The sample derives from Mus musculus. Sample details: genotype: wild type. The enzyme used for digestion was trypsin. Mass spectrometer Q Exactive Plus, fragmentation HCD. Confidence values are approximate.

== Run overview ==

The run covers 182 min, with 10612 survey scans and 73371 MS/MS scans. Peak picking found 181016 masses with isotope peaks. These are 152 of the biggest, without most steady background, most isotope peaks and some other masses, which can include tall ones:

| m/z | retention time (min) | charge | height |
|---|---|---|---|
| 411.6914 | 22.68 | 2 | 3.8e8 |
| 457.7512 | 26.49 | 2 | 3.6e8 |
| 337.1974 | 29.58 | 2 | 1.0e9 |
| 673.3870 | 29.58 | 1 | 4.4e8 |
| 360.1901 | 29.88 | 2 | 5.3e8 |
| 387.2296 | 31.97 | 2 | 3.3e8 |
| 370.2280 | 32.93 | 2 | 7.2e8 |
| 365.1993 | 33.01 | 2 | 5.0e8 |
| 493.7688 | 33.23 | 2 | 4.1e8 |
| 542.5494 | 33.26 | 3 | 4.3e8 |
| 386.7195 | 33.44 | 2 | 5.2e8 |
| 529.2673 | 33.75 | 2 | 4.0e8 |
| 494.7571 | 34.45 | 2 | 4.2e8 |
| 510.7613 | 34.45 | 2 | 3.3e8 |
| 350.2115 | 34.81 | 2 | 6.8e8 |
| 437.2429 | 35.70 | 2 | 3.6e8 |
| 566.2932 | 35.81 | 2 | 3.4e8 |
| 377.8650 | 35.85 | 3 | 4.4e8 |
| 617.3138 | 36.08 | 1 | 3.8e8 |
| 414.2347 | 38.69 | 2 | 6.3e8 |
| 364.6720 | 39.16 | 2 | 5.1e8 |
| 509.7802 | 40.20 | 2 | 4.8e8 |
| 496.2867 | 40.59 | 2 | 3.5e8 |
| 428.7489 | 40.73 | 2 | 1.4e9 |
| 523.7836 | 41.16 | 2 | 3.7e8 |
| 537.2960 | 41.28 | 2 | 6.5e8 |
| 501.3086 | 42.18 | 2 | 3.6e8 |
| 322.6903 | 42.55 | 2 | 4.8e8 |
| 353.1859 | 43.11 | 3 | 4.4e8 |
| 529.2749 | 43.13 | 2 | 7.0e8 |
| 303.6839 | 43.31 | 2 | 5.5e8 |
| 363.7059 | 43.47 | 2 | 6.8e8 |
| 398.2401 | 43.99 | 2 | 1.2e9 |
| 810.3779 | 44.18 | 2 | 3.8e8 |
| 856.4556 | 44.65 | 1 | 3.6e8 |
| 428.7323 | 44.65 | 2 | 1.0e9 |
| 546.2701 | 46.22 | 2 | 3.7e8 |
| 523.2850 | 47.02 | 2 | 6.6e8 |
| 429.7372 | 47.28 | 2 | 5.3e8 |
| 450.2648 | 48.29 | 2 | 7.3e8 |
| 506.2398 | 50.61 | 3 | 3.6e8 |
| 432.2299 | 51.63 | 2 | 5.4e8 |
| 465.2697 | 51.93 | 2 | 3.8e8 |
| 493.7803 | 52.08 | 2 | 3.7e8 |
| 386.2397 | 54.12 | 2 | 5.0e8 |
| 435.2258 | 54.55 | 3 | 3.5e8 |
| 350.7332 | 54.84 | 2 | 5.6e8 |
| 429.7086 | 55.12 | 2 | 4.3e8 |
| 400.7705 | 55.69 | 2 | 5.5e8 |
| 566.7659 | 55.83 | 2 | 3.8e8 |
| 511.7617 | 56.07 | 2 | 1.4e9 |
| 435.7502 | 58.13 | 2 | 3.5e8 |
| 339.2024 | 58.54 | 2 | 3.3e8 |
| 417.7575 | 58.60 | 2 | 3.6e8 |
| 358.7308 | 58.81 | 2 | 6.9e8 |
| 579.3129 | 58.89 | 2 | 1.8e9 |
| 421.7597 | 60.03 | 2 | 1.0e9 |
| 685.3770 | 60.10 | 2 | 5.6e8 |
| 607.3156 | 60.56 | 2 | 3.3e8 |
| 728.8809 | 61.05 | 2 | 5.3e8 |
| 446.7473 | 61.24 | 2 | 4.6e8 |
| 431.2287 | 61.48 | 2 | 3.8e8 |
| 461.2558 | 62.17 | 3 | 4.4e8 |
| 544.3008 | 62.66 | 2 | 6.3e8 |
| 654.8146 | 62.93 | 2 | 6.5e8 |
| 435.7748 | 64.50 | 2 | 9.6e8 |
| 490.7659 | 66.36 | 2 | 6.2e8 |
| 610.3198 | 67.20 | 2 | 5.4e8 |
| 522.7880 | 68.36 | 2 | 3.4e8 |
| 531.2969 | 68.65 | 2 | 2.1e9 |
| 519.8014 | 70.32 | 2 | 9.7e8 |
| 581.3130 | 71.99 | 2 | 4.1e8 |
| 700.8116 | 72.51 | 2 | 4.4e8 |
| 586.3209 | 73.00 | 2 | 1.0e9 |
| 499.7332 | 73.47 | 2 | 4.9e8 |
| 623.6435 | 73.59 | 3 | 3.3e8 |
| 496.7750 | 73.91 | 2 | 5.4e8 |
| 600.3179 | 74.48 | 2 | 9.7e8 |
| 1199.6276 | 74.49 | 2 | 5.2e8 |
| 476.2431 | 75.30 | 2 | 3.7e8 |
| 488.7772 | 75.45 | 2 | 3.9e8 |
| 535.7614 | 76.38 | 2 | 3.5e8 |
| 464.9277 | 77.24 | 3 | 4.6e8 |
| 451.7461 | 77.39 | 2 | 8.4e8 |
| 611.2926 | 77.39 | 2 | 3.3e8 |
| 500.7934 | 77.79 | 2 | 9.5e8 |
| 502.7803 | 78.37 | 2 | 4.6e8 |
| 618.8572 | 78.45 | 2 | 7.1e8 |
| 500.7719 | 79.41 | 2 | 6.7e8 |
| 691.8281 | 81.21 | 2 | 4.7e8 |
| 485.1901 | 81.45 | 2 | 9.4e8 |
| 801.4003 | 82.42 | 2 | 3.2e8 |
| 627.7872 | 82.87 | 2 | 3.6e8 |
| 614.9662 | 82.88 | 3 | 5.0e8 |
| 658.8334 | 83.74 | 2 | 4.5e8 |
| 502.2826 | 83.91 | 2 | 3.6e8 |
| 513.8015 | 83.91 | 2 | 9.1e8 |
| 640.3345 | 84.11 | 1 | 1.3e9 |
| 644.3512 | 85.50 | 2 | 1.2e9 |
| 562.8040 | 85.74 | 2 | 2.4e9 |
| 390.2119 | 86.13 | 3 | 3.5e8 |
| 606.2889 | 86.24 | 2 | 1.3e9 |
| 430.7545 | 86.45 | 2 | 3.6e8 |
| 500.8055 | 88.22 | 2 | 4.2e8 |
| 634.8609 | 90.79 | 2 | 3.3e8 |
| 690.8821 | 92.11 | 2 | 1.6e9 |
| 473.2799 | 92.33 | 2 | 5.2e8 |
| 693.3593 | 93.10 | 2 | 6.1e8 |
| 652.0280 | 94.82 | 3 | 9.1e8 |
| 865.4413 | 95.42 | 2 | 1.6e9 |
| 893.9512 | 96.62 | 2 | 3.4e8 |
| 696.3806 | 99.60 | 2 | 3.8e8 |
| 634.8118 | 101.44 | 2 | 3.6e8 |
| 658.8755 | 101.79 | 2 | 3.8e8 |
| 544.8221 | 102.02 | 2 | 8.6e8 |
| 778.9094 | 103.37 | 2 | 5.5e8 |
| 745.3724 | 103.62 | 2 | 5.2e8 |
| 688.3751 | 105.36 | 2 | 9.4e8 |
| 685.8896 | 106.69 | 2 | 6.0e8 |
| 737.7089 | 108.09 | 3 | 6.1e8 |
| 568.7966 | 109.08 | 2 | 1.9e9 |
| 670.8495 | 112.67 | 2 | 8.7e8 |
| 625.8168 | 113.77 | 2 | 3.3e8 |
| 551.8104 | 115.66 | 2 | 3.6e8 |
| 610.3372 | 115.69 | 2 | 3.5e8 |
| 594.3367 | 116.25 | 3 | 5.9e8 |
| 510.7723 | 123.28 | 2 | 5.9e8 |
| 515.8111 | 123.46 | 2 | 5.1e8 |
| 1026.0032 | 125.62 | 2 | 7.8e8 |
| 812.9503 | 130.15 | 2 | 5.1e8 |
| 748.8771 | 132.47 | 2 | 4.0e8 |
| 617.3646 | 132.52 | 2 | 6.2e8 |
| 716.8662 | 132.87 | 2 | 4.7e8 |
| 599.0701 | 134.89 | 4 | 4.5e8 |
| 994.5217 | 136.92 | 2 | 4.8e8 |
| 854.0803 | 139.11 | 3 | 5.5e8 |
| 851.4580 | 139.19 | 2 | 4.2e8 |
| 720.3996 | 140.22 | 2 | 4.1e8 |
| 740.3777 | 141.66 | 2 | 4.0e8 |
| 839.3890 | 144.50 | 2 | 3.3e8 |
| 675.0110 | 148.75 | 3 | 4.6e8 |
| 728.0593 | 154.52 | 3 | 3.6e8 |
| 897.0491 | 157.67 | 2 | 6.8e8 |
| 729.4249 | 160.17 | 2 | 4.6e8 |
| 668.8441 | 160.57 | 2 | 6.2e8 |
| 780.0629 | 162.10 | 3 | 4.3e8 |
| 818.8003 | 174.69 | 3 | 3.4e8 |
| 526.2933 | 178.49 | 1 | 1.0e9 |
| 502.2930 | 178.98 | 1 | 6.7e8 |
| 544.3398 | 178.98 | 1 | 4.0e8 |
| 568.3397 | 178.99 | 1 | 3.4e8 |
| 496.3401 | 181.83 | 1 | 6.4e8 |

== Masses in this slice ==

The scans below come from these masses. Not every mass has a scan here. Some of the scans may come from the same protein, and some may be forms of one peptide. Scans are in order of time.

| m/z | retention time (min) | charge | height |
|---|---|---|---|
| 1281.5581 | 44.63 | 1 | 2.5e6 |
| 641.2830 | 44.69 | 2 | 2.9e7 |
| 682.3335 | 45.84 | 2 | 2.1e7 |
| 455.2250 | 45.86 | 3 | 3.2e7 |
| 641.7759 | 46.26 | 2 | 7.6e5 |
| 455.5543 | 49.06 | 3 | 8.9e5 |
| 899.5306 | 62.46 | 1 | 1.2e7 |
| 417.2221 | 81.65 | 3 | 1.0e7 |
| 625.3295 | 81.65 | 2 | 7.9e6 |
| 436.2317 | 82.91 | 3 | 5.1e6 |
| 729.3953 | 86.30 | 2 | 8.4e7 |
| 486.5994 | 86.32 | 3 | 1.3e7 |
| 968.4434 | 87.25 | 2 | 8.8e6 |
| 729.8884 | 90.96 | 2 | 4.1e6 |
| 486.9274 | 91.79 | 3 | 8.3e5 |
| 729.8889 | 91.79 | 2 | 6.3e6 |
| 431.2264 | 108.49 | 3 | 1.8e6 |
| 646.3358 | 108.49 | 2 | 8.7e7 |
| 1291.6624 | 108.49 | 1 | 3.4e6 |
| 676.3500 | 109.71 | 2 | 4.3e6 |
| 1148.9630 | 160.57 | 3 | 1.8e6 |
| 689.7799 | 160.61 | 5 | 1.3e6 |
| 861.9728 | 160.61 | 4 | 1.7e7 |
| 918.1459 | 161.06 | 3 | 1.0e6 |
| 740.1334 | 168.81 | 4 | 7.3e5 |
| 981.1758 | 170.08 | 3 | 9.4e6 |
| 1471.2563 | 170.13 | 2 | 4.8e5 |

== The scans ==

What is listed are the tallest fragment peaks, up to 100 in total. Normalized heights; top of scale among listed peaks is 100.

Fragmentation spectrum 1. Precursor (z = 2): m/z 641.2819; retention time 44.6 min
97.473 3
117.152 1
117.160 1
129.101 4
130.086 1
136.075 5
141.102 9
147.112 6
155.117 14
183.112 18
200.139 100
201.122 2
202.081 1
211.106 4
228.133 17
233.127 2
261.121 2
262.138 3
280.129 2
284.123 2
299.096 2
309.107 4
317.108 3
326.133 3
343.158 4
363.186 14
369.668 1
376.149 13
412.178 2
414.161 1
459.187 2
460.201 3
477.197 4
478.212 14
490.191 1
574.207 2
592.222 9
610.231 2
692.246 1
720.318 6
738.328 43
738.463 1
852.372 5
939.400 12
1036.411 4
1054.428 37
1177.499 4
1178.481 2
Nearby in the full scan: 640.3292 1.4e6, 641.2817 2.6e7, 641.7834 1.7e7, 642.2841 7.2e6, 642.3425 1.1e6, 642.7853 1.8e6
Assignments: 147.112 -> y1, 262.138 -> y2, 363.186 -> y3, 478.212 -> y4, 738.328 -> y6, 369.668 -> y6^2+, 852.372 -> y7, 939.400 -> y8, 1054.428 -> y9, 228.133 -> b2, 343.158 -> b3, 129.101 -> y1-18, 130.086 -> y1-17, 460.201 -> y4-18, 720.318 -> y6-18, 1036.411 -> y9-18, 211.106 -> b2-17, 326.133 -> b3-17, 412.178 -> b4-18, 200.139 -> a2, 202.081 -> SN internal, 233.127 -> PY-28 internal, 261.121 -> PY internal, 299.096 -> DSN-18 internal, 317.108 -> DSN internal, 376.149 -> PYD internal, 414.161 -> DSNP internal, 477.197 -> PYDT internal, 490.191 -> NPYD internal, 592.222 -> PYDTD internal, 136.075 -> immonium Y
Candidates:
  NIDSNPYDTDK - confident
Protein: Vesicle-fusing ATPase (Nsf, P46460)

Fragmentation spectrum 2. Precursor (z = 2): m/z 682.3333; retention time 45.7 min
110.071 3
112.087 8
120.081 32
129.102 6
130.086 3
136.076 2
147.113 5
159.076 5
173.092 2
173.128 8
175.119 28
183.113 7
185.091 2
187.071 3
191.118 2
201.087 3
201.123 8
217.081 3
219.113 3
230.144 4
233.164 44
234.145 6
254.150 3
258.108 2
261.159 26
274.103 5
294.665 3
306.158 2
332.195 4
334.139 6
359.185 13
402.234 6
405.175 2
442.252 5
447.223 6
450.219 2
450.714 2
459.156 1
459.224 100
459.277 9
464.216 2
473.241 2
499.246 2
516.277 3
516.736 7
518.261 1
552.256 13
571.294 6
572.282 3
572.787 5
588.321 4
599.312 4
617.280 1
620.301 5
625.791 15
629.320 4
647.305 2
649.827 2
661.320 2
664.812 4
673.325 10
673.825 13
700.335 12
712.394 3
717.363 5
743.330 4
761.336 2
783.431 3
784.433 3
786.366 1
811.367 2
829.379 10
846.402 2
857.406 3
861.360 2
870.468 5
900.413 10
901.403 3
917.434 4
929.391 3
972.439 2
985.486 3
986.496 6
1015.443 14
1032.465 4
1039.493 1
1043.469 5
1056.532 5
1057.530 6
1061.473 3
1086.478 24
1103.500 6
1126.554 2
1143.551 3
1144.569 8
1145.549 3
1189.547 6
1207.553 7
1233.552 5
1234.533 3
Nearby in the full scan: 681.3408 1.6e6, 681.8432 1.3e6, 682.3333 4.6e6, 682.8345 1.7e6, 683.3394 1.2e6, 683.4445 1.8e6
Assignments: 175.119 -> y1, 459.277 -> y3, 588.321 -> y4, 717.363 -> y5, 359.185 -> y5^2+, 846.402 -> y6, 917.434 -> y7, 459.224 -> y7^2+, 1032.465 -> y8, 516.736 -> y8^2+, 1103.500 -> y9, 552.256 -> y9^2+, 625.791 -> y10^2+, 261.159 -> b2, 332.195 -> b3, 447.223 -> b4, 518.261 -> b5, 647.305 -> b6, 1189.547 -> b10, 442.252 -> y3-17, 571.294 -> y4-17, 700.335 -> y5-17, 829.379 -> y6-17, 900.413 -> y7-17, 450.219 -> y7-18^2+, 450.714 -> y7-17^2+, 1086.478 -> y9-17, 1233.552 -> y10-17, 617.280 -> y10-17^2+, 1015.443 -> b9-18, 233.164 -> a2, 673.325 -> prec-18^2+, 673.825 -> prec-17^2+, 159.076 -> AD-28 internal, 173.092 -> AE-28 internal, 187.071 -> AD internal, 191.118 -> FA-28 internal, 201.087 -> AE internal, 219.113 -> FA internal, 258.108 -> EQ internal, 334.139 -> FAD internal, 405.175 -> FADA internal, 112.087 -> immonium R-17, 120.081 -> immonium F
Candidates:
  LFADAEEEQRR - confident
Protein: Vesicle-fusing ATPase (Nsf, P46460)

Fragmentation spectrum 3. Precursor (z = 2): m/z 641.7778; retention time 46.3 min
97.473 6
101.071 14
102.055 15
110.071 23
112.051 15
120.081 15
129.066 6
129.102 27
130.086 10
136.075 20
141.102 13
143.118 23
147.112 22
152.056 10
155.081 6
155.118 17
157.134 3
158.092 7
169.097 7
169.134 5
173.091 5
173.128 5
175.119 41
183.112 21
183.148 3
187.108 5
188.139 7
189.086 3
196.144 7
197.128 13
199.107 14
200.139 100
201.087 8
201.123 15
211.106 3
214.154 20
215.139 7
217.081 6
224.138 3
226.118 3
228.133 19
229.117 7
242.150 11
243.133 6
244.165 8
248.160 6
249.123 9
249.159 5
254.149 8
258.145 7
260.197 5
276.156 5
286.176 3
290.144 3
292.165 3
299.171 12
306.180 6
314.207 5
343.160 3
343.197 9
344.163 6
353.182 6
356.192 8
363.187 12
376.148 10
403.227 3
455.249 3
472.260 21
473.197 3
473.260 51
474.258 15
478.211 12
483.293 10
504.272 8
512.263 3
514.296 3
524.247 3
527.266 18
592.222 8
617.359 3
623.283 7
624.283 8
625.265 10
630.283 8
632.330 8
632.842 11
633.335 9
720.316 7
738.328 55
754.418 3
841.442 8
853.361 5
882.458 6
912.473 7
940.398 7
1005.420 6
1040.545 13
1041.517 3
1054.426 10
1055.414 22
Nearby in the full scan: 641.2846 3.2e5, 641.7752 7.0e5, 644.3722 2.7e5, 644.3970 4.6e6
Relative to scan 1, the neutral mass is about 0.99 Da heavier. The peaks in common include that scan's b2, b3, y1, y3, y4 and y6. Shifted by that mass: scan 1's y7 to 853.361, y8 to 940.398, y9 to 1055.414.
Assignments: 147.112 -> y1, 363.187 -> y3, 478.211 -> y4, 738.328 -> y6, 853.361 -> y7, 940.398 -> y8, 1055.414 -> y9, 228.133 -> b2, 343.160 -> b3, 129.102 -> y1-18, 130.086 -> y1-17, 720.316 -> y6-18, 211.106 -> b2-17, 200.139 -> a2, 376.148 -> N[Deamidated]PY internal, 592.222 -> PYDTD internal, 136.075 -> immonium Y
Candidates:
  NIDSN[Deamidated]PYDTDK - confident
Protein: Vesicle-fusing ATPase (Nsf, P46460)

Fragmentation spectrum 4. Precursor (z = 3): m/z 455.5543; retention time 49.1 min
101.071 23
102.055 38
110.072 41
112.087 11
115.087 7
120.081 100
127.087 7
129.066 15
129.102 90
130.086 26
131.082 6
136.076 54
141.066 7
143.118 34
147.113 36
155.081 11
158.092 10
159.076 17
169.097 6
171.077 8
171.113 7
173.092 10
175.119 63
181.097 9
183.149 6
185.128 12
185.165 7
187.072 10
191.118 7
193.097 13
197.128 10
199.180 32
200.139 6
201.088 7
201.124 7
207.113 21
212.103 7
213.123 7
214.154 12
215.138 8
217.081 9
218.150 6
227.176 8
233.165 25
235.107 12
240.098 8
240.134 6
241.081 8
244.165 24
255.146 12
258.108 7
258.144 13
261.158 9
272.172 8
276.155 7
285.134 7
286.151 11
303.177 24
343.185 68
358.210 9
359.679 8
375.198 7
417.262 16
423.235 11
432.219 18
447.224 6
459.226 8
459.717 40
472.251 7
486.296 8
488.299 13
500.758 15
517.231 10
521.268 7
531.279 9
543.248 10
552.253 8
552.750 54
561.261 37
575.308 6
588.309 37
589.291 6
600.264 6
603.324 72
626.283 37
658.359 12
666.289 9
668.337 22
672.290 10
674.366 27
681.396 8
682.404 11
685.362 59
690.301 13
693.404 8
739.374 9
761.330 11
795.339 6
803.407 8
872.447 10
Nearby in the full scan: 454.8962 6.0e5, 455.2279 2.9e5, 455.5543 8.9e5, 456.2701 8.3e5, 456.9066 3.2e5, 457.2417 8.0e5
Relative to scan 2, the neutral mass is about 0.99 Da heavier. Shared peaks include scan 2's b2, b4 and y1. Moved by the same mass, divided by the ion's charge: scan 2's y5^2+ to 359.679, y7^2+ to 459.717, y8^2+ to 517.231, y9^2+ to 552.750, y10^2+ to 626.283.
Assignments: 175.119 -> y1, 359.679 -> y5^2+, 459.717 -> y7^2+, 517.231 -> y8^2+, 552.750 -> y9^2+, 626.283 -> y10^2+, 261.158 -> b2, 447.224 -> b4, 158.092 -> y1-17, 286.151 -> y4-18^2+, 233.165 -> a2, 258.108 -> ADA internal, 102.055 -> immonium E, 112.087 -> immonium R-17, 120.081 -> immonium F
Candidates:
  LFADAEEEQ[Deamidated]RR - probable
Protein: Vesicle-fusing ATPase (Nsf, P46460)

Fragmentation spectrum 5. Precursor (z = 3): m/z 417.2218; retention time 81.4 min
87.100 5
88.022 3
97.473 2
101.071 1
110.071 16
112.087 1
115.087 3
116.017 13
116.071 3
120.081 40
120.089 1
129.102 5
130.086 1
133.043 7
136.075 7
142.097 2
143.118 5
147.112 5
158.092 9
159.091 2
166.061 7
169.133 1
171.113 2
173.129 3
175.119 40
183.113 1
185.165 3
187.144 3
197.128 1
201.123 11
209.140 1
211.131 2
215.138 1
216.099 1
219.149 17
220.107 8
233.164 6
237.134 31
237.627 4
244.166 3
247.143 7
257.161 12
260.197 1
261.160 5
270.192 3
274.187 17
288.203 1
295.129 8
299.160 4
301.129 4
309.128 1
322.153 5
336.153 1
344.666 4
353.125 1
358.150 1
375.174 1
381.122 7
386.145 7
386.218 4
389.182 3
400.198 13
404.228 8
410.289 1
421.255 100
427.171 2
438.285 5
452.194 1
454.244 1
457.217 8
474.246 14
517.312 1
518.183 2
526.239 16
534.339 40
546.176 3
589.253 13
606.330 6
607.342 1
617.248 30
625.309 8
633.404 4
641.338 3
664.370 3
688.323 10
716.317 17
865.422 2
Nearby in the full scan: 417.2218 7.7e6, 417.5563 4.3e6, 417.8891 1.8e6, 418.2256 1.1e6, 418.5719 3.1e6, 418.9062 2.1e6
Assignments: 175.119 -> y1, 274.187 -> y2, 421.255 -> y3, 211.131 -> y3^2+, 534.339 -> y4, 633.404 -> y5, 237.134 -> b2, 400.198 -> b3, 457.217 -> b4, 617.248 -> b5, 309.128 -> b5^2+, 716.317 -> b6, 158.092 -> y1-17, 257.161 -> y2-17, 404.228 -> y3-17, 517.312 -> y4-17, 220.107 -> b4-18^2+, 209.140 -> a2, 589.253 -> a5, 688.323 -> a6, 219.149 -> FV-28 internal, 233.164 -> IF-28 internal, 247.143 -> FV internal, 261.160 -> IF internal, 301.129 -> HY internal, 358.150 -> HYG internal, 381.122 -> YGC[Carbamidomethyl] internal, 518.183 -> HYGC[Carbamidomethyl] internal, 110.071 -> immonium H, 112.087 -> immonium R-17, 120.081 -> immonium F, 133.043 -> immonium C(cam), 136.075 -> immonium Y
Candidates:
  VHYGC[Carbamidomethyl]VIFVR - confident
Protein: Vesicular glutamate transporter 2 (Slc17a6, Q8BLE7) (or a close relative)

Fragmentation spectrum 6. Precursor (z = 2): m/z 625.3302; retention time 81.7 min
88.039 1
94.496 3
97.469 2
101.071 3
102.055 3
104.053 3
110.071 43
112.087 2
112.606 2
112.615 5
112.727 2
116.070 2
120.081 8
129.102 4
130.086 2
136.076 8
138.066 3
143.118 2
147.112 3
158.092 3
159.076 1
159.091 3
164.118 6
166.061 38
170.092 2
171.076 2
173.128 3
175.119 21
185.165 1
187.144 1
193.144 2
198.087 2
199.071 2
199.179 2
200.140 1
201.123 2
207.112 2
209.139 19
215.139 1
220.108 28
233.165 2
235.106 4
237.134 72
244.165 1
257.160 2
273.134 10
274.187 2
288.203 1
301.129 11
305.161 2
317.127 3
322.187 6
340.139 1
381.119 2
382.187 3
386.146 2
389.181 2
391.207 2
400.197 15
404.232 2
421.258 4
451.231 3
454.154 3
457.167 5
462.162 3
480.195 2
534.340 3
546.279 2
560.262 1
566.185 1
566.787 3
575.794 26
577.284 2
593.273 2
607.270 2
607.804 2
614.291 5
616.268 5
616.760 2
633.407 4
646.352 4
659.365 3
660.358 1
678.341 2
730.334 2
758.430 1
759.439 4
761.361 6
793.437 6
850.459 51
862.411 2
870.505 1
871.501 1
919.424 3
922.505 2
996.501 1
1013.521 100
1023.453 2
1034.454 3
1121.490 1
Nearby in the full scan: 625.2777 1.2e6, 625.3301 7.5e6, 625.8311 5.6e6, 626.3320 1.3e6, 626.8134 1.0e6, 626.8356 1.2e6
The same neutral mass as scan 5, at another charge and at about the same time. The peaks in common include scan 5's b2, b3, y1, y2, y3, y4 and y5.
Assignments: 175.119 -> y1, 274.187 -> y2, 421.258 -> y3, 534.340 -> y4, 633.407 -> y5, 793.437 -> y6, 850.459 -> y7, 1013.521 -> y8, 575.794 -> y9^2+, 237.134 -> b2, 400.197 -> b3, 158.092 -> y1-17, 257.160 -> y2-17, 404.232 -> y3-17, 996.501 -> y8-17, 382.187 -> b3-18, 209.139 -> a2, 273.134 -> HY-28 internal, 301.129 -> HY internal, 317.127 -> GC[Carbamidomethyl]V internal, 381.119 -> YGC[Carbamidomethyl] internal, 110.071 -> immonium H, 112.087 -> immonium R-17, 120.081 -> immonium F, 136.076 -> immonium Y
Candidates:
  VHYGC[Carbamidomethyl]VIFVR - confident
Protein: Vesicular glutamate transporter 2 (Slc17a6, Q8BLE7) (or a close relative)

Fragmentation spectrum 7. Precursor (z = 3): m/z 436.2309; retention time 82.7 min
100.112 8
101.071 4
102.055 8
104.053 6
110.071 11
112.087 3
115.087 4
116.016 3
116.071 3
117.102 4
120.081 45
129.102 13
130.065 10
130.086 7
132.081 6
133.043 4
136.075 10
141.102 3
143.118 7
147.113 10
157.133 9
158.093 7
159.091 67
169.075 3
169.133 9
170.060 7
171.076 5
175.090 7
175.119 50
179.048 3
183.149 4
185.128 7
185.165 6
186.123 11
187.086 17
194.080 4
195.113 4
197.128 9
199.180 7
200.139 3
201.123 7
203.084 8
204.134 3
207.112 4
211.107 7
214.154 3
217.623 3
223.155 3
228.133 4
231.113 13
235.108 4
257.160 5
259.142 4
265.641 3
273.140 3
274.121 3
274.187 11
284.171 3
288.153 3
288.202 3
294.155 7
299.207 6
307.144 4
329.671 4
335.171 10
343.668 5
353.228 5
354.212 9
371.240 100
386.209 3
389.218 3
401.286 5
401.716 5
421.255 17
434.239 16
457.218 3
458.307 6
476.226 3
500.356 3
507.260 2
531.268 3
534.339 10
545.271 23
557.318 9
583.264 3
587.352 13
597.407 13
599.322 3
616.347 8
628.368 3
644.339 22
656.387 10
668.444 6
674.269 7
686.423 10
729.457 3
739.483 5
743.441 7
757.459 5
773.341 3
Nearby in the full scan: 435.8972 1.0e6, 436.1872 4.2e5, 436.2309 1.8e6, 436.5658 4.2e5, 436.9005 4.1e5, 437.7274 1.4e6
Assignments: 175.119 -> y1, 274.187 -> y2, 421.255 -> y3, 534.339 -> y4, 507.260 -> y8^2+, 294.155 -> b2, 457.218 -> b3, 674.269 -> b5, 773.341 -> b6, 158.093 -> y1-17, 257.160 -> y2-17, 129.102 -> a1, 110.071 -> immonium H, 112.087 -> immonium R-17, 120.081 -> immonium F, 133.043 -> immonium C(cam), 136.075 -> immonium Y
Candidates:
  [Carbamidomethyl]-VHYGC[Carbamidomethyl]VIFVR - possible
  VH[Carbamidomethyl]YGC[Carbamidomethyl]VIFVR - unlikely
The site of the modification is ambiguous.
Protein: Vesicular glutamate transporter 2 (Slc17a6, Q8BLE7) (or a close relative), if the peptide is right

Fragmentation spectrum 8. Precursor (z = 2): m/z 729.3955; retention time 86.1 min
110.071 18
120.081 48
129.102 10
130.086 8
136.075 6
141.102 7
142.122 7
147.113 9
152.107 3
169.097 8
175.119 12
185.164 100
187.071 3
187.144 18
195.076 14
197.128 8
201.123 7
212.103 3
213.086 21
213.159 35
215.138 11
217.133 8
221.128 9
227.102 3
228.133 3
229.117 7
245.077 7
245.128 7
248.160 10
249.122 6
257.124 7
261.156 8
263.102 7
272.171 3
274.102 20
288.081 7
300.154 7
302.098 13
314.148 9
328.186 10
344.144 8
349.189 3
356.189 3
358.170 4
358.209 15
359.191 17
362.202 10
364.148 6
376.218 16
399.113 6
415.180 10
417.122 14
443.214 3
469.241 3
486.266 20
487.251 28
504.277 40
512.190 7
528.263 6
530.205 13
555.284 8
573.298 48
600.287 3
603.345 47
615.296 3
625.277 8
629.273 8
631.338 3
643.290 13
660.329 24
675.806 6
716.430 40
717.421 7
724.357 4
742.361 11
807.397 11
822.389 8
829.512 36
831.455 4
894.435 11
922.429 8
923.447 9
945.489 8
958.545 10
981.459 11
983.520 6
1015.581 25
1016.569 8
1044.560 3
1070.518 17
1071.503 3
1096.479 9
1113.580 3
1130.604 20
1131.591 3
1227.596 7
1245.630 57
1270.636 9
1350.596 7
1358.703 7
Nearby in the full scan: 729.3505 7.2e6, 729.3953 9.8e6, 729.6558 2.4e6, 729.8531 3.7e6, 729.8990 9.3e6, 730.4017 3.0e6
Assignments: 147.113 -> y1, 248.160 -> y2, 376.218 -> y3, 504.277 -> y4, 603.345 -> y5, 716.430 -> y6, 829.512 -> y7, 1015.581 -> y9, 1130.604 -> y10, 1245.630 -> y11, 1358.703 -> y12, 213.159 -> b2, 328.186 -> b3, 443.214 -> b4, 629.273 -> b6, 742.361 -> b7, 129.102 -> y1-18, 130.086 -> y1-17, 358.209 -> y3-18, 359.191 -> y3-17, 486.266 -> y4-18, 487.251 -> y4-17, 1113.580 -> y10-17, 724.357 -> b7-18, 185.164 -> a2, 187.071 -> GE internal, 201.123 -> LD-28 internal, 228.133 -> VQ internal, 229.117 -> LD internal, 257.124 -> QQ internal, 288.081 -> DDG internal, 300.154 -> GEL internal, 302.098 -> DGE internal, 344.144 -> LDD internal, 358.170 -> QQT internal, 415.180 -> DGEL internal, 417.122 -> DDGE internal
Candidates:
  VLDDGELLVQQTK - confident
Protein: Vesicle-fusing ATPase (Nsf, P46460)

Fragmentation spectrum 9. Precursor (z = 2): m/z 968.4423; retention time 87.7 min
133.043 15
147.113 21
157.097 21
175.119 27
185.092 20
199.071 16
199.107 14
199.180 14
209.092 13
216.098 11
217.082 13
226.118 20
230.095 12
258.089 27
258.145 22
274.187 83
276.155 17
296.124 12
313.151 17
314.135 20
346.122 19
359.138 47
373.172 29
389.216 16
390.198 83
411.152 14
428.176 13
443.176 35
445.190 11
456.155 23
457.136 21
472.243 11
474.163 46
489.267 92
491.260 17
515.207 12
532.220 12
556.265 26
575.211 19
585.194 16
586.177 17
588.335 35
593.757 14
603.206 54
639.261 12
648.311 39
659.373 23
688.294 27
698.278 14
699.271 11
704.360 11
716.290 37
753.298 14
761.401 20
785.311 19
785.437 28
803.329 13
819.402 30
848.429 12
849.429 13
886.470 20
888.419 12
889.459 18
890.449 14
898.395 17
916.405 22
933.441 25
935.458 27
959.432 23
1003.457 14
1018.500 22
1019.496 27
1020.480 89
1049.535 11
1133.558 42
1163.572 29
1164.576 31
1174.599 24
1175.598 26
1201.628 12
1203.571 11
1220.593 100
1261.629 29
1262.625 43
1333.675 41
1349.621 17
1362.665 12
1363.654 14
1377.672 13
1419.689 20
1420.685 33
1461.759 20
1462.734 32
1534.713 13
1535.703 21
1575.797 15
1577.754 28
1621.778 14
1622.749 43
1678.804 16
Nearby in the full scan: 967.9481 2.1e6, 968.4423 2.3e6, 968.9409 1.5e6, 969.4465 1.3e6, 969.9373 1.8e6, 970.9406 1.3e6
Assignments: 147.113 -> y1, 276.155 -> y2, 390.198 -> y3, 489.267 -> y4, 588.335 -> y5, 659.373 -> y6, 819.402 -> y7, 933.441 -> y8, 1020.480 -> y9, 1133.558 -> y10, 1220.593 -> y11, 1333.675 -> y12, 1462.734 -> y13, 1577.754 -> y14, 1678.804 -> y15, 888.419 -> y16^2+, 258.089 -> b2, 359.138 -> b3, 474.163 -> b4, 603.206 -> b5, 716.290 -> b6, 803.329 -> b7, 916.405 -> b8, 258.145 -> y2-18, 373.172 -> y3-17, 472.243 -> y4-17, 1203.571 -> y11-17, 456.155 -> b4-18, 585.194 -> b5-18, 698.278 -> b6-18, 785.311 -> b7-18, 898.395 -> b8-18, 133.043 -> a1, 230.095 -> a2, 575.211 -> a5, 688.294 -> a6, 959.432 -> prec-18^2+, 199.071 -> TD-18 internal, 199.107 -> PT internal, 217.082 -> TD internal, 296.124 -> PTD-18 internal, 314.135 -> PTD internal, 346.122 -> TDE internal, 443.176 -> PTDE internal, 445.190 -> DELS internal
Candidates:
  C[Carbamidomethyl]PTDELSLSNC[Carbamidomethyl]AVVNEK - confident
Protein: Vesicle-fusing ATPase (Nsf, P46460)

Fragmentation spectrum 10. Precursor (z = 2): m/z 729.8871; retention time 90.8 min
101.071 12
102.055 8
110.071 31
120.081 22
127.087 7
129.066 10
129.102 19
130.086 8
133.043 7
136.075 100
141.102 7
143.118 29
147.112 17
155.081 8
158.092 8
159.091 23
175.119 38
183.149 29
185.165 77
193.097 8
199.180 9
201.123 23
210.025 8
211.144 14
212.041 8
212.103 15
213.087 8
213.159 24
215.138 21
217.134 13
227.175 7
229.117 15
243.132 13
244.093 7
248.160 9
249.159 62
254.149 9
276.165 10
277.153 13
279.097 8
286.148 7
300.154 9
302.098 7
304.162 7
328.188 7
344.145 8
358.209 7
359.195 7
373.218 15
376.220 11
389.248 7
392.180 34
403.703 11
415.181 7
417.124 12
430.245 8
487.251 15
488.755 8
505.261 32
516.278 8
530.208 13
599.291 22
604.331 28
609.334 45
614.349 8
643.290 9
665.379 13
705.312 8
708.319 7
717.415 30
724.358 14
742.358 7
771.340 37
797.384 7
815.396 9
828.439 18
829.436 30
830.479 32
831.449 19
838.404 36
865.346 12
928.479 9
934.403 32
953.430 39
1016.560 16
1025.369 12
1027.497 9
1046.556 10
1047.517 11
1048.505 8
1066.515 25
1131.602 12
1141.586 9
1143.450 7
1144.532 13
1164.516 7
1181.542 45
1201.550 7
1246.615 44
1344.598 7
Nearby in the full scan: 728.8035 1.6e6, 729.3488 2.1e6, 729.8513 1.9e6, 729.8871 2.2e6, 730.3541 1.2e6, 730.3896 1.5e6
Compared with scan 8, the neutral mass is about 0.98 Da heavier. Recurring here: scan 8's b2, b3, b7, y1, y2 and y3. Shifted by that mass: that scan's y4 to 505.261, y5 to 604.331, y6 to 717.415, y9 to 1016.560, y11 to 1246.615.
Assignments: 147.112 -> y1, 248.160 -> y2, 376.220 -> y3, 505.261 -> y4, 604.331 -> y5, 717.415 -> y6, 1016.560 -> y9, 1246.615 -> y11, 213.159 -> b2, 328.188 -> b3, 742.358 -> b7, 129.102 -> y1-18, 130.086 -> y1-17, 358.209 -> y3-18, 359.195 -> y3-17, 487.251 -> y4-18, 724.358 -> b7-18, 185.165 -> a2, 300.154 -> GEL internal, 302.098 -> DGE internal, 344.145 -> LDD internal, 415.181 -> DGEL internal, 417.124 -> DDGE internal, 101.071 -> immonium Q, 102.055 -> immonium E
Candidates:
  VLDDGELLVQ[Deamidated]QTK - confident
Protein: Vesicle-fusing ATPase (Nsf, P46460)

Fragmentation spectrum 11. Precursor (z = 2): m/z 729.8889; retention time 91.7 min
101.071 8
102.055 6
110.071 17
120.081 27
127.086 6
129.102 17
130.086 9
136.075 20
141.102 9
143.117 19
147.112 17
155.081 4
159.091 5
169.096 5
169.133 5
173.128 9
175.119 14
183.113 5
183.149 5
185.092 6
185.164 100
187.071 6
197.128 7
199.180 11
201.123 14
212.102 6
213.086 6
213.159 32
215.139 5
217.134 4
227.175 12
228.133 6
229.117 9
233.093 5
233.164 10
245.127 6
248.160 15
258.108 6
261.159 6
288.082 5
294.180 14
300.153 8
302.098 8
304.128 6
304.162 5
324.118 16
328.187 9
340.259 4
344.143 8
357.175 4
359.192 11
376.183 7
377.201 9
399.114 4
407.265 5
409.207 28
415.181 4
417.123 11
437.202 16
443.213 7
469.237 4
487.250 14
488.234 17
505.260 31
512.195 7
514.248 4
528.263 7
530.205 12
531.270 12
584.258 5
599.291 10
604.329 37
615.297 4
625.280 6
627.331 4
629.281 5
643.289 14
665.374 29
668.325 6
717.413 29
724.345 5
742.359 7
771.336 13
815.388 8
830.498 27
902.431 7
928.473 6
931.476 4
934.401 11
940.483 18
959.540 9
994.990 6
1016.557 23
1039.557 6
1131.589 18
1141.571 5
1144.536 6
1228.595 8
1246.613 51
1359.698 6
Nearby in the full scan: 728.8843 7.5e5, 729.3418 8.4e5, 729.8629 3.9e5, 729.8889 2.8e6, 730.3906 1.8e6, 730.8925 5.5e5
Same precursor as scan 10. A modification may sit on another residue here, which would move the fragments between the two sites. Recurring here: scan 10's b7, y1, y2, y4, y5, y6, y9 and y11.
Assignments: 147.112 -> y1, 248.160 -> y2, 377.201 -> y3, 505.260 -> y4, 604.329 -> y5, 717.413 -> y6, 830.498 -> y7, 959.540 -> y8, 1016.557 -> y9, 1131.589 -> y10, 1246.613 -> y11, 1359.698 -> y12, 213.159 -> b2, 328.187 -> b3, 443.213 -> b4, 629.281 -> b6, 742.359 -> b7, 129.102 -> y1-18, 130.086 -> y1-17, 359.192 -> y3-18, 487.250 -> y4-18, 488.234 -> y4-17, 1228.595 -> y11-18, 615.297 -> y11-17^2+, 724.345 -> b7-18, 185.164 -> a2, 187.071 -> GE internal, 199.180 -> LL-28 internal, 201.123 -> LD-28 internal, 227.175 -> LL internal, 228.133 -> VQ internal, 229.117 -> LD internal, 258.108 -> QQ[Deamidated] internal, 288.082 -> DDG internal, 300.153 -> GEL internal, 302.098 -> DGE internal, 344.143 -> LDD internal, 357.175 -> VQQ[Deamidated] internal, 415.181 -> DGEL internal, 417.123 -> DDGE internal, 101.071 -> immonium Q, 102.055 -> immonium E
Candidates:
  VLDDGELLVQQ[Deamidated]TK - confident
Protein: Vesicle-fusing ATPase (Nsf, P46460)

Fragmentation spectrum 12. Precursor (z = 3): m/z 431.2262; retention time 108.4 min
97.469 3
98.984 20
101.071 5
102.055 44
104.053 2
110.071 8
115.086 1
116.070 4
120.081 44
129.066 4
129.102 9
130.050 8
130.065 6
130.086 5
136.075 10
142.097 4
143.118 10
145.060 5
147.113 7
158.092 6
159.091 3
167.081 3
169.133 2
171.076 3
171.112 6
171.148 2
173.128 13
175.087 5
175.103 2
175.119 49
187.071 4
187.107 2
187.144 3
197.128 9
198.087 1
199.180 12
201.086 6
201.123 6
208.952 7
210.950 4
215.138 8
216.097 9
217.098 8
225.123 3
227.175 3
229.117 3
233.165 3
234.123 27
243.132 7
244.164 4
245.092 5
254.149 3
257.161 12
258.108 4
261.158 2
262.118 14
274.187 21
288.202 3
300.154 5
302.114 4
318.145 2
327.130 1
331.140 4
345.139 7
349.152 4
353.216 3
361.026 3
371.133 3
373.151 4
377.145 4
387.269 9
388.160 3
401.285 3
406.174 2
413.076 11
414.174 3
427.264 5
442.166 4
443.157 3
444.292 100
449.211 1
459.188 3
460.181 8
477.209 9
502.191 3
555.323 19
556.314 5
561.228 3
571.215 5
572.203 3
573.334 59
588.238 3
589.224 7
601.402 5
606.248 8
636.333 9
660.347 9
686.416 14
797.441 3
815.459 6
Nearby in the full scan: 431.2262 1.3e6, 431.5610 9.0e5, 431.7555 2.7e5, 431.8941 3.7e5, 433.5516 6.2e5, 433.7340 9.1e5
Assignments: 175.119 -> y1, 274.187 -> y2, 387.269 -> y3, 444.292 -> y4, 573.334 -> y5, 686.416 -> y6, 815.459 -> y7, 262.118 -> b2, 349.152 -> b3, 406.174 -> b4, 477.209 -> b5, 606.248 -> b6, 158.092 -> y1-17, 257.161 -> y2-17, 427.264 -> y4-17, 555.323 -> y5-18, 556.314 -> y5-17, 797.441 -> y7-18, 245.092 -> b2-17, 331.140 -> b3-18, 388.160 -> b4-18, 460.181 -> b5-17, 588.238 -> b6-18, 589.224 -> b6-17, 234.123 -> a2, 449.211 -> a5, 101.071 -> GA-28 internal, 129.066 -> GA internal, 143.118 -> GL-28 internal, 145.060 -> SG internal, 171.112 -> GL internal, 187.071 -> EG internal, 198.087 -> SGA-18 internal, 201.086 -> AE internal, 215.138 -> EL-28 internal, 216.097 -> SGA internal, 225.123 -> EL-18 internal, 243.132 -> EL internal, 258.108 -> GAE internal, 300.154 -> LEG internal, 345.139 -> SGAE internal, 102.055 -> immonium E, 120.081 -> immonium F
Candidates:
  NFSGAELEGLVR - confident
Protein: Vesicle-fusing ATPase (Nsf, P46460)

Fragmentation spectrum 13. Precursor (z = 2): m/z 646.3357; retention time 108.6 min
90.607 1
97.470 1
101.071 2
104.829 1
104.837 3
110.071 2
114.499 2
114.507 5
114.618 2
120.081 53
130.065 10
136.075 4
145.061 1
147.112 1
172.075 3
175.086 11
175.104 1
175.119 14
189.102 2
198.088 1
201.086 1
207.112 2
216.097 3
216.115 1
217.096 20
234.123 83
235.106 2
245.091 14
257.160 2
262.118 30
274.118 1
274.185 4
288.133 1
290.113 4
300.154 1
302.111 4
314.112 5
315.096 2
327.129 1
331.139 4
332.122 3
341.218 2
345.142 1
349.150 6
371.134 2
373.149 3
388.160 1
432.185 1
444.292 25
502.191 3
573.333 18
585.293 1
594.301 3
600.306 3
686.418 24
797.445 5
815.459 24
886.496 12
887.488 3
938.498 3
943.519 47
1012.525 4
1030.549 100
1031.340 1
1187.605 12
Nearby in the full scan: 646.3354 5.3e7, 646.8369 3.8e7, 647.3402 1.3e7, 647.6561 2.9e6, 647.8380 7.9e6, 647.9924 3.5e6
Same neutral mass as scan 12, at another charge and at about the same time. Recurring here: scan 12's b2, b3, y1, y2, y4, y5, y6 and y7.
Assignments: 175.119 -> y1, 274.185 -> y2, 444.292 -> y4, 573.333 -> y5, 686.418 -> y6, 815.459 -> y7, 886.496 -> y8, 943.519 -> y9, 1030.549 -> y10, 262.118 -> b2, 349.150 -> b3, 257.160 -> y2-17, 797.445 -> y7-18, 245.091 -> b2-17, 331.139 -> b3-18, 332.122 -> b3-17, 388.160 -> b4-18, 234.123 -> a2, 145.061 -> SG internal, 198.088 -> SGA-18 internal, 201.086 -> AE internal, 207.112 -> FS-28 internal, 216.097 -> SGA internal, 217.096 -> FS-18 internal, 235.106 -> FS internal, 300.154 -> LEG internal, 345.142 -> SGAE internal, 120.081 -> immonium F
Candidates:
  NFSGAELEGLVR - confident
Protein: Vesicle-fusing ATPase (Nsf, P46460)

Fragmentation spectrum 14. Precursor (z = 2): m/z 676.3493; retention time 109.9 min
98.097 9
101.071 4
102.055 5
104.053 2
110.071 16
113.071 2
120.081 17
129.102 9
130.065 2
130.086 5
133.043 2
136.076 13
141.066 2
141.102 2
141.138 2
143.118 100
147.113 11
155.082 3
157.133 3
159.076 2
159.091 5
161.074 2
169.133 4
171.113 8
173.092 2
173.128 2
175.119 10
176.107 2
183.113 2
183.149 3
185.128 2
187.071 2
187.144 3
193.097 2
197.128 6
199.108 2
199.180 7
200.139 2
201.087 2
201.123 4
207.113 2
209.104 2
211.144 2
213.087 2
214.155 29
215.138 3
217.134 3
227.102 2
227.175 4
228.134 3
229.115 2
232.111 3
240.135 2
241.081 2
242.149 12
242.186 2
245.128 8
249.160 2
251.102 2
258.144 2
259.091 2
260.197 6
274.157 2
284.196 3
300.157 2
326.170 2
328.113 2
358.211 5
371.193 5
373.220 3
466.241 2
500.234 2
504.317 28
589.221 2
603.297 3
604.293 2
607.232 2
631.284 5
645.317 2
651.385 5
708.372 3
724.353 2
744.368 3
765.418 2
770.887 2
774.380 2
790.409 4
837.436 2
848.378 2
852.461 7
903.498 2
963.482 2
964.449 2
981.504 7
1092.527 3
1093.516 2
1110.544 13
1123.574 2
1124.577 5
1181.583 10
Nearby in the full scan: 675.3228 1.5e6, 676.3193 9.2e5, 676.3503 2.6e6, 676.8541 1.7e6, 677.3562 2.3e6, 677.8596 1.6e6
Assignments: 147.113 -> y1, 260.197 -> y2, 504.317 -> y4, 651.385 -> y5, 852.461 -> y7, 981.504 -> y8, 1110.544 -> y9, 1181.583 -> y10, 171.113 -> b1, 242.149 -> b2, 371.193 -> b3, 500.234 -> b4, 848.378 -> b7, 129.102 -> y1-18, 130.086 -> y1-17, 242.186 -> y2-18, 1092.527 -> y9-18, 1093.516 -> y9-17, 143.118 -> a1, 214.155 -> a2, 173.092 -> AE-28 internal, 201.087 -> AE internal, 217.134 -> FP-28 internal, 241.081 -> EE-18 internal, 245.128 -> FP internal, 259.091 -> EE internal, 358.211 -> PFI internal, 102.055 -> immonium E, 120.081 -> immonium F
Candidates:
  [Carbamidomethyl]-IAEESNFPFIK - likely
Protein: Vesicle-fusing ATPase (Nsf, P46460), if the peptide is right

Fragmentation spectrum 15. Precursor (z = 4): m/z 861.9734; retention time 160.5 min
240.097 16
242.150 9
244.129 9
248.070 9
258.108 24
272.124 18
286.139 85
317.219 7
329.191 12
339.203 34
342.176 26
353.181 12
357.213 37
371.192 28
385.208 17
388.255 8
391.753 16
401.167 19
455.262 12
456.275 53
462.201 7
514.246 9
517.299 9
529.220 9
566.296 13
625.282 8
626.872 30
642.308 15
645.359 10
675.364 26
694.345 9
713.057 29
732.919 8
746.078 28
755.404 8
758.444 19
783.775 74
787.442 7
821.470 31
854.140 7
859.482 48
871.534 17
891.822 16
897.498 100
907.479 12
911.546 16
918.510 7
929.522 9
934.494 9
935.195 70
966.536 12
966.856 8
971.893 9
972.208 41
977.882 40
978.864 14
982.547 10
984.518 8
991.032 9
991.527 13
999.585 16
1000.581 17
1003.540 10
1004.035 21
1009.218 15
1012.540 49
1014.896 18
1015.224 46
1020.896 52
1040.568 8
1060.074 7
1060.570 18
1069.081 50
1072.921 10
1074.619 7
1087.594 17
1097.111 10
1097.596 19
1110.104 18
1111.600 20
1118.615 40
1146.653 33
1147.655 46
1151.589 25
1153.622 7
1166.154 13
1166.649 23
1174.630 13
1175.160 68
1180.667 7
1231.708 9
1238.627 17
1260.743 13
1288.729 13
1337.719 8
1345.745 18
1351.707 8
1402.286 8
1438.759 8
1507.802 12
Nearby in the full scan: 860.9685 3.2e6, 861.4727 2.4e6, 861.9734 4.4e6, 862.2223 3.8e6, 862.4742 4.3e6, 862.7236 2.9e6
Assignments: 329.191 -> y3, 391.753 -> y7^2+, 911.546 -> y8, 456.275 -> y8^2+, 626.872 -> y11^2+, 732.919 -> y13^2+, 918.510 -> y16^2+, 1012.540 -> y18^2+, 675.364 -> y18^3+, 1069.081 -> y19^2+, 713.057 -> y19^3+, 1118.615 -> y20^2+, 746.078 -> y20^3+, 1175.160 -> y21^2+, 783.775 -> y21^3+, 1231.708 -> y22^2+, 821.470 -> y22^3+, 1288.729 -> y23^2+, 859.482 -> y23^3+, 1345.745 -> y24^2+, 897.498 -> y24^3+, 1402.286 -> y25^2+, 935.195 -> y25^3+, 977.882 -> y26^3+, 1020.896 -> y27^3+, 1072.921 -> y29^3+, 286.139 -> b3, 385.208 -> b4, 514.246 -> b5, 642.308 -> b6, 755.404 -> b7, 991.032 -> b18^2+, 1153.622 -> b21^2+, 1003.540 -> y18-18^2+, 1004.035 -> y18-17^2+, 1060.074 -> y19-18^2+, 1060.570 -> y19-17^2+, 1110.104 -> y20-17^2+, 1166.154 -> y21-18^2+, 1166.649 -> y21-17^2+, 625.282 -> b6-17, 357.213 -> a4, 240.097 -> EQ-18 internal, 242.150 -> QL internal, 258.108 -> EQ internal, 272.124 -> DGV internal, 342.176 -> LNN internal, 353.181 -> EQL-18 internal, 371.192 -> EQL internal, 401.167 -> DGVE internal, 455.262 -> LNNI internal, 991.527 -> b18^2+ 13C
Candidates:
  IDGVEQLNNILVIGMTNRPDLIDEALLRPGR - confident
Protein: Vesicle-fusing ATPase (Nsf, P46460)

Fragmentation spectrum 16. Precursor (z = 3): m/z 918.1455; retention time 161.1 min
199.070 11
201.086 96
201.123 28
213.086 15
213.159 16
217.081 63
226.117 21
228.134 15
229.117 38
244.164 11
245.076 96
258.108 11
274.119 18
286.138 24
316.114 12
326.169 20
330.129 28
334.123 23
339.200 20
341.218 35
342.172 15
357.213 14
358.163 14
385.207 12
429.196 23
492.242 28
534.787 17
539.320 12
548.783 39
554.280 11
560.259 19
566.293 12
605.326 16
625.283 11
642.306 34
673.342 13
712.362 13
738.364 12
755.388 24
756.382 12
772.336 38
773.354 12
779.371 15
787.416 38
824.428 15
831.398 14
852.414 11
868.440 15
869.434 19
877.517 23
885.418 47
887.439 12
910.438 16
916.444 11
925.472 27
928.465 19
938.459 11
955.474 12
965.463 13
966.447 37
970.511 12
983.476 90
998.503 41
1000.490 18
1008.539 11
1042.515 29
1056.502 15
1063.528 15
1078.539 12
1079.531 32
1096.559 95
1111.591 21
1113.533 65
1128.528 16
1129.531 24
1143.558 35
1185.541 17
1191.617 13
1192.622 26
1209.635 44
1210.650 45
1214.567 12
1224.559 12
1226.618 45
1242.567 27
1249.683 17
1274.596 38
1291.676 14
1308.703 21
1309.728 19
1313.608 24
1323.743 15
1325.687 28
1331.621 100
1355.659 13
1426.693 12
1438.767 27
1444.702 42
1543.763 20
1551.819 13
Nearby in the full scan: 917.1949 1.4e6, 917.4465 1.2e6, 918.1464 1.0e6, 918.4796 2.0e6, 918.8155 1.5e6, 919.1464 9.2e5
Against scan 15, the neutral mass is about 692.45 Da lighter. Recurring here: scan 15's b3, b4, b6 and b7.
Assignments: 334.123 -> y3, 928.465 -> y8, 1042.515 -> y9, 1143.558 -> y10, 1274.596 -> y11, 1331.621 -> y12, 1444.702 -> y13, 1543.763 -> y14, 229.117 -> b2, 286.138 -> b3, 385.207 -> b4, 642.306 -> b6, 755.388 -> b7, 869.434 -> b8, 983.476 -> b9, 1096.559 -> b10, 1209.635 -> b11, 1308.703 -> b12, 201.086 -> y2-18, 316.114 -> y3-18, 429.196 -> y4-18, 1313.608 -> y12-18, 1426.693 -> y13-18, 625.283 -> b6-17, 738.364 -> b7-17, 852.414 -> b8-17, 965.463 -> b9-18, 966.447 -> b9-17, 1078.539 -> b10-18, 1079.531 -> b10-17, 1192.622 -> b11-17, 1291.676 -> b12-17, 201.123 -> a2, 357.213 -> a4, 955.474 -> a9, 213.086 -> PD internal, 213.159 -> LV internal, 217.081 -> DE-28 internal, 228.134 -> LN internal, 245.076 -> DE internal, 258.108 -> EQ internal, 326.169 -> PDL internal, 341.218 -> NIL internal, 554.280 -> PDLID internal
Candidates:
  IDGVEQLNNILVIGMTNRPDLIDEA - confident
Protein: Vesicle-fusing ATPase (Nsf, P46460)

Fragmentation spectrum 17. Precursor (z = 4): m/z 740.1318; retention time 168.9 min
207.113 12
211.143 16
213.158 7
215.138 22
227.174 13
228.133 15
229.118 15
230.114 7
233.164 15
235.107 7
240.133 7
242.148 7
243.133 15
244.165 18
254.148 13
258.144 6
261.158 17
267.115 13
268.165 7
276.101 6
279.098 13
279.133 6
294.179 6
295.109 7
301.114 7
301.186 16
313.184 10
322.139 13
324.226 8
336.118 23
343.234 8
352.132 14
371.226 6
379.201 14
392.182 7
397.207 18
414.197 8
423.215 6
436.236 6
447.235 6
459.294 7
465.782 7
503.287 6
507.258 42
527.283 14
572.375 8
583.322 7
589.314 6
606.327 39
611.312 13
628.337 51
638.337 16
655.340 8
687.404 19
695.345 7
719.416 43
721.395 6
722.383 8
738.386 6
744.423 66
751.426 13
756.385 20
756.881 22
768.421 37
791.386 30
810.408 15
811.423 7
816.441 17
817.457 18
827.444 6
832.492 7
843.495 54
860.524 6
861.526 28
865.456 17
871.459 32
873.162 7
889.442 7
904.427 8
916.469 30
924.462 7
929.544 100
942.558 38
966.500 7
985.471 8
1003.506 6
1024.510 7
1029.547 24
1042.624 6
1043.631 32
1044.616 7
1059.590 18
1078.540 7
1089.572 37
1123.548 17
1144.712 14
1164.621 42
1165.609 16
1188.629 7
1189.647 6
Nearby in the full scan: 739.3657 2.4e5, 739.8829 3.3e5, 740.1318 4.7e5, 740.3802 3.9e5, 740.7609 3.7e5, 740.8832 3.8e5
Assignments: 379.201 -> y3, 507.258 -> y5, 606.327 -> y6, 719.416 -> y7, 832.492 -> y8, 929.544 -> y9, 1089.572 -> y10, 1188.629 -> y11, 235.107 -> b2, 322.139 -> b3, 695.345 -> b6, 865.456 -> b8, 1123.548 -> b11, 207.113 -> a2, 228.133 -> VGA internal, 240.133 -> GIS-18 internal, 258.144 -> GIS internal, 276.101 -> SGM internal, 324.226 -> PII internal, 371.226 -> VGTL internal
Candidates:
  YASILM[Oxidation]GISNGVGTLSGMVC[Carbamidomethyl]PIIVGAMTK isolated at M+1 - possible
  YASILM[Oxidation]GISDGVGTLSGMVC[Carbamidomethyl]PIIVGAMTK - unlikely
Another sequence also explains some of the peaks.
Protein: Vesicular glutamate transporter 1 (Slc17a7, Q3TXX4) (or a close relative), if the peptide is right

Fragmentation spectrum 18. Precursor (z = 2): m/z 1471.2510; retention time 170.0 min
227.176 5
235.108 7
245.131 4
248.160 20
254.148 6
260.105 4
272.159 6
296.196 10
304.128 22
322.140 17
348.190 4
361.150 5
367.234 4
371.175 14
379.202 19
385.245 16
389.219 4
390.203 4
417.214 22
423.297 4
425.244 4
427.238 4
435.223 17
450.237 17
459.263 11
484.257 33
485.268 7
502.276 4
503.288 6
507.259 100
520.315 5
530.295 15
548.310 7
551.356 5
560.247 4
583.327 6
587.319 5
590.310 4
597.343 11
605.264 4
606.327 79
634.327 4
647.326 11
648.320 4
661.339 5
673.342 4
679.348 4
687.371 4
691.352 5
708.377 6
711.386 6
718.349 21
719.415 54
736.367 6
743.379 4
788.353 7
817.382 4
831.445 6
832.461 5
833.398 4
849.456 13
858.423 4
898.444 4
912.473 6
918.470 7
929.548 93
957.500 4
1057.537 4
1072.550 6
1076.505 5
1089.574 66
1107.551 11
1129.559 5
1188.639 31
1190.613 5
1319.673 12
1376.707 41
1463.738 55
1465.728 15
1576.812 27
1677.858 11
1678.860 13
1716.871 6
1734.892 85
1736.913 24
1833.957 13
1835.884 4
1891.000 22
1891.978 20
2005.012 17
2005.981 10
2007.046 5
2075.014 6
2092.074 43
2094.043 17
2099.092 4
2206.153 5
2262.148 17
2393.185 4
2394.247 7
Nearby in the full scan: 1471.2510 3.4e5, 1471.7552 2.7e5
Assignments: 248.160 -> y2, 379.202 -> y3, 450.237 -> y4, 507.259 -> y5, 606.327 -> y6, 719.415 -> y7, 929.548 -> y9, 1089.574 -> y10, 1188.639 -> y11, 1319.673 -> y12, 1376.707 -> y13, 1463.738 -> y14, 1576.812 -> y15, 1677.858 -> y16, 1734.892 -> y17, 1833.957 -> y18, 1891.000 -> y19, 2005.012 -> y20, 2092.074 -> y21, 2262.148 -> y23, 2393.185 -> y24, 235.108 -> b2, 322.140 -> b3, 435.223 -> b4, 548.310 -> b5, 679.348 -> b6, 736.367 -> b7, 849.456 -> b8, 1107.551 -> b11, 1072.550 -> y10-17, 1716.871 -> y17-18, 2075.014 -> y21-17, 304.128 -> b3-18, 417.214 -> b4-18, 530.295 -> b5-18, 661.339 -> b6-18, 718.349 -> b7-18, 831.445 -> b8-18, 918.470 -> b9-18, 520.315 -> a5, 708.377 -> a7, 227.176 -> IL internal, 245.131 -> LM internal, 254.148 -> ASI-18 internal, 260.105 -> VC[Carbamidomethyl] internal, 272.159 -> ASI internal, 371.175 -> C[Carbamidomethyl]PI internal, 385.245 -> ASIL internal, 423.297 -> PIIV internal, 484.257 -> C[Carbamidomethyl]PII internal, 551.356 -> PIIVGA internal, 1678.860 -> y16 13C
Candidates:
  YASILMGISNGVGTLSGMVC[Carbamidomethyl]PIIVGAMTK isolated at M+1 - probable
Protein: Vesicular glutamate transporter 1 (Slc17a7, Q3TXX4) (or a close relative)

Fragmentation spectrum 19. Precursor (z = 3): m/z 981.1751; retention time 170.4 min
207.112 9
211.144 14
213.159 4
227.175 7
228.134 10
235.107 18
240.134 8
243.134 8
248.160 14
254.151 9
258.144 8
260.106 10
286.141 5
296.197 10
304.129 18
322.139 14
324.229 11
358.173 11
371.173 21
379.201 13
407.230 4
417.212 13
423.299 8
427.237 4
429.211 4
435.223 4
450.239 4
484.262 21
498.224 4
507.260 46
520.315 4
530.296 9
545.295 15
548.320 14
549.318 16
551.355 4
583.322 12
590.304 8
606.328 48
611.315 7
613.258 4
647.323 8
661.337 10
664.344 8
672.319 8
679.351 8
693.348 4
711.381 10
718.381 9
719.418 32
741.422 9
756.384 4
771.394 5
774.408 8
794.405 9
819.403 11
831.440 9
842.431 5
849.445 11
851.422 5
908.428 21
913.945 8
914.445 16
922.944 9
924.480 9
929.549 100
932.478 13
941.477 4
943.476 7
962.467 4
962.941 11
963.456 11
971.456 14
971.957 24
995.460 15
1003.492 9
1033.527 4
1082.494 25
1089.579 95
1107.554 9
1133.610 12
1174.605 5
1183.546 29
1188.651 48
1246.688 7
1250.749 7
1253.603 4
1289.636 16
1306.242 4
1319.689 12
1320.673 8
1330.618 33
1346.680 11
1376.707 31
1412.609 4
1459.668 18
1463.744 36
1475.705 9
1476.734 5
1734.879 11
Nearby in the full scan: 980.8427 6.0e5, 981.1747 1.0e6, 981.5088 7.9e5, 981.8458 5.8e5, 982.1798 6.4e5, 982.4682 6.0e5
Assignments: 248.160 -> y2, 379.201 -> y3, 450.239 -> y4, 507.260 -> y5, 606.328 -> y6, 719.418 -> y7, 929.549 -> y9, 1089.579 -> y10, 545.295 -> y10^2+, 1188.651 -> y11, 1319.689 -> y12, 1376.707 -> y13, 1463.744 -> y14, 1734.879 -> y17, 235.107 -> b2, 322.139 -> b3, 435.223 -> b4, 679.351 -> b6, 849.445 -> b8, 1107.554 -> b11, 304.129 -> b3-18, 417.212 -> b4-18, 530.296 -> b5-18, 661.337 -> b6-18, 831.440 -> b8-18, 1346.680 -> b14-18, 207.112 -> a2, 407.230 -> a4, 211.144 -> PI internal, 213.159 -> IV internal, 227.175 -> IL internal, 228.134 -> VGA internal, 240.134 -> GIS-18 internal, 258.144 -> GIS internal, 260.106 -> VC[Carbamidomethyl] internal, 324.229 -> PII internal, 358.173 -> SNGV internal, 371.173 -> C[Carbamidomethyl]PI internal, 423.299 -> PIIV internal, 484.262 -> C[Carbamidomethyl]PII internal, 551.355 -> PIIVGA internal
Candidates:
  YASILMGISNGVGTLSGMVC[Carbamidomethyl]PIIVGAMTK isolated at M+1 - probable
Protein: Vesicular glutamate transporter 1 (Slc17a7, Q3TXX4) (or a close relative)

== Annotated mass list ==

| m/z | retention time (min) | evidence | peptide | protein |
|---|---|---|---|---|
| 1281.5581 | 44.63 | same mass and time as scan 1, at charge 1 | NIDSNPYDTDK | Nsf |
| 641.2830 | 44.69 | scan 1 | NIDSNPYDTDK | Nsf |
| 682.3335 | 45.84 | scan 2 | LFADAEEEQRR | Nsf |
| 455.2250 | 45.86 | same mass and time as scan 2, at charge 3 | LFADAEEEQRR | Nsf |
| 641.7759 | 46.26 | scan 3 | NIDSN[Deamidated]PYDTDK | Nsf |
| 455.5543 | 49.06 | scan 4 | LFADAEEEQ[Deamidated]RR | Nsf |
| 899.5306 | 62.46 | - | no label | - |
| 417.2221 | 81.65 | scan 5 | VHYGC[Carbamidomethyl]VIFVR | Slc17a6 (or a close relative) |
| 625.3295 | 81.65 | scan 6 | VHYGC[Carbamidomethyl]VIFVR | Slc17a6 (or a close relative) |
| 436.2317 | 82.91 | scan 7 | [Carbamidomethyl]-VHYGC[Carbamidomethyl]VIFVR (only a guess) | Slc17a6 (or a close relative), if the peptide is right |
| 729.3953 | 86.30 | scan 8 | VLDDGELLVQQTK | Nsf |
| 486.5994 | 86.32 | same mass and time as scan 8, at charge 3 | VLDDGELLVQQTK | Nsf |
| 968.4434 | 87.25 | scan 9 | C[Carbamidomethyl]PTDELSLSNC[Carbamidomethyl]AVVNEK | Nsf |
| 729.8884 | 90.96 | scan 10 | VLDDGELLVQ[Deamidated]QTK | Nsf |
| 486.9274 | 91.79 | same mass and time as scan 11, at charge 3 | VLDDGELLVQQ[Deamidated]TK | Nsf |
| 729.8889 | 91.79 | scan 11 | VLDDGELLVQQ[Deamidated]TK | Nsf |
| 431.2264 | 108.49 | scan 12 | NFSGAELEGLVR | Nsf |
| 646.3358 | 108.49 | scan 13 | NFSGAELEGLVR | Nsf |
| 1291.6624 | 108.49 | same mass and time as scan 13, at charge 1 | NFSGAELEGLVR | Nsf |
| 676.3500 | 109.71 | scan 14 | [Carbamidomethyl]-IAEESNFPFIK (uncertain) | Nsf, if the peptide is right |
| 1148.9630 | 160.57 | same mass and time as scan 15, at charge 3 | IDGVEQLNNILVIGMTNRPDLIDEALLRPGR | Nsf |
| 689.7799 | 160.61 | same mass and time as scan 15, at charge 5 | IDGVEQLNNILVIGMTNRPDLIDEALLRPGR | Nsf |
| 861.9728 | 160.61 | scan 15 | IDGVEQLNNILVIGMTNRPDLIDEALLRPGR | Nsf |
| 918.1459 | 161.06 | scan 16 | IDGVEQLNNILVIGMTNRPDLIDEA | Nsf |
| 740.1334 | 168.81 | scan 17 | YASILM[Oxidation]GISNGVGTLSGMVC[Carbamidomethyl]PIIVGAMTK isolated at M+1 (uncertain) | Slc17a7 (or a close relative), if the peptide is right |
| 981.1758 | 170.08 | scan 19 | YASILMGISNGVGTLSGMVC[Carbamidomethyl]PIIVGAMTK isolated at M+1 | Slc17a7 (or a close relative) |
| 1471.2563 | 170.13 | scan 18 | YASILMGISNGVGTLSGMVC[Carbamidomethyl]PIIVGAMTK isolated at M+1 | Slc17a7 (or a close relative) |

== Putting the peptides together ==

- Scans 1, 2, 3, 4, 8, 9, 10, 11, 12, 13, 15 and 16: 7 peptides of Vesicle-fusing ATPase (Nsf, P46460). These scans cover residues 11-27, 106-116, 305-315, 358-388, 435-446 and 517-529 of its 744 residues. Scan 14 may belong here too.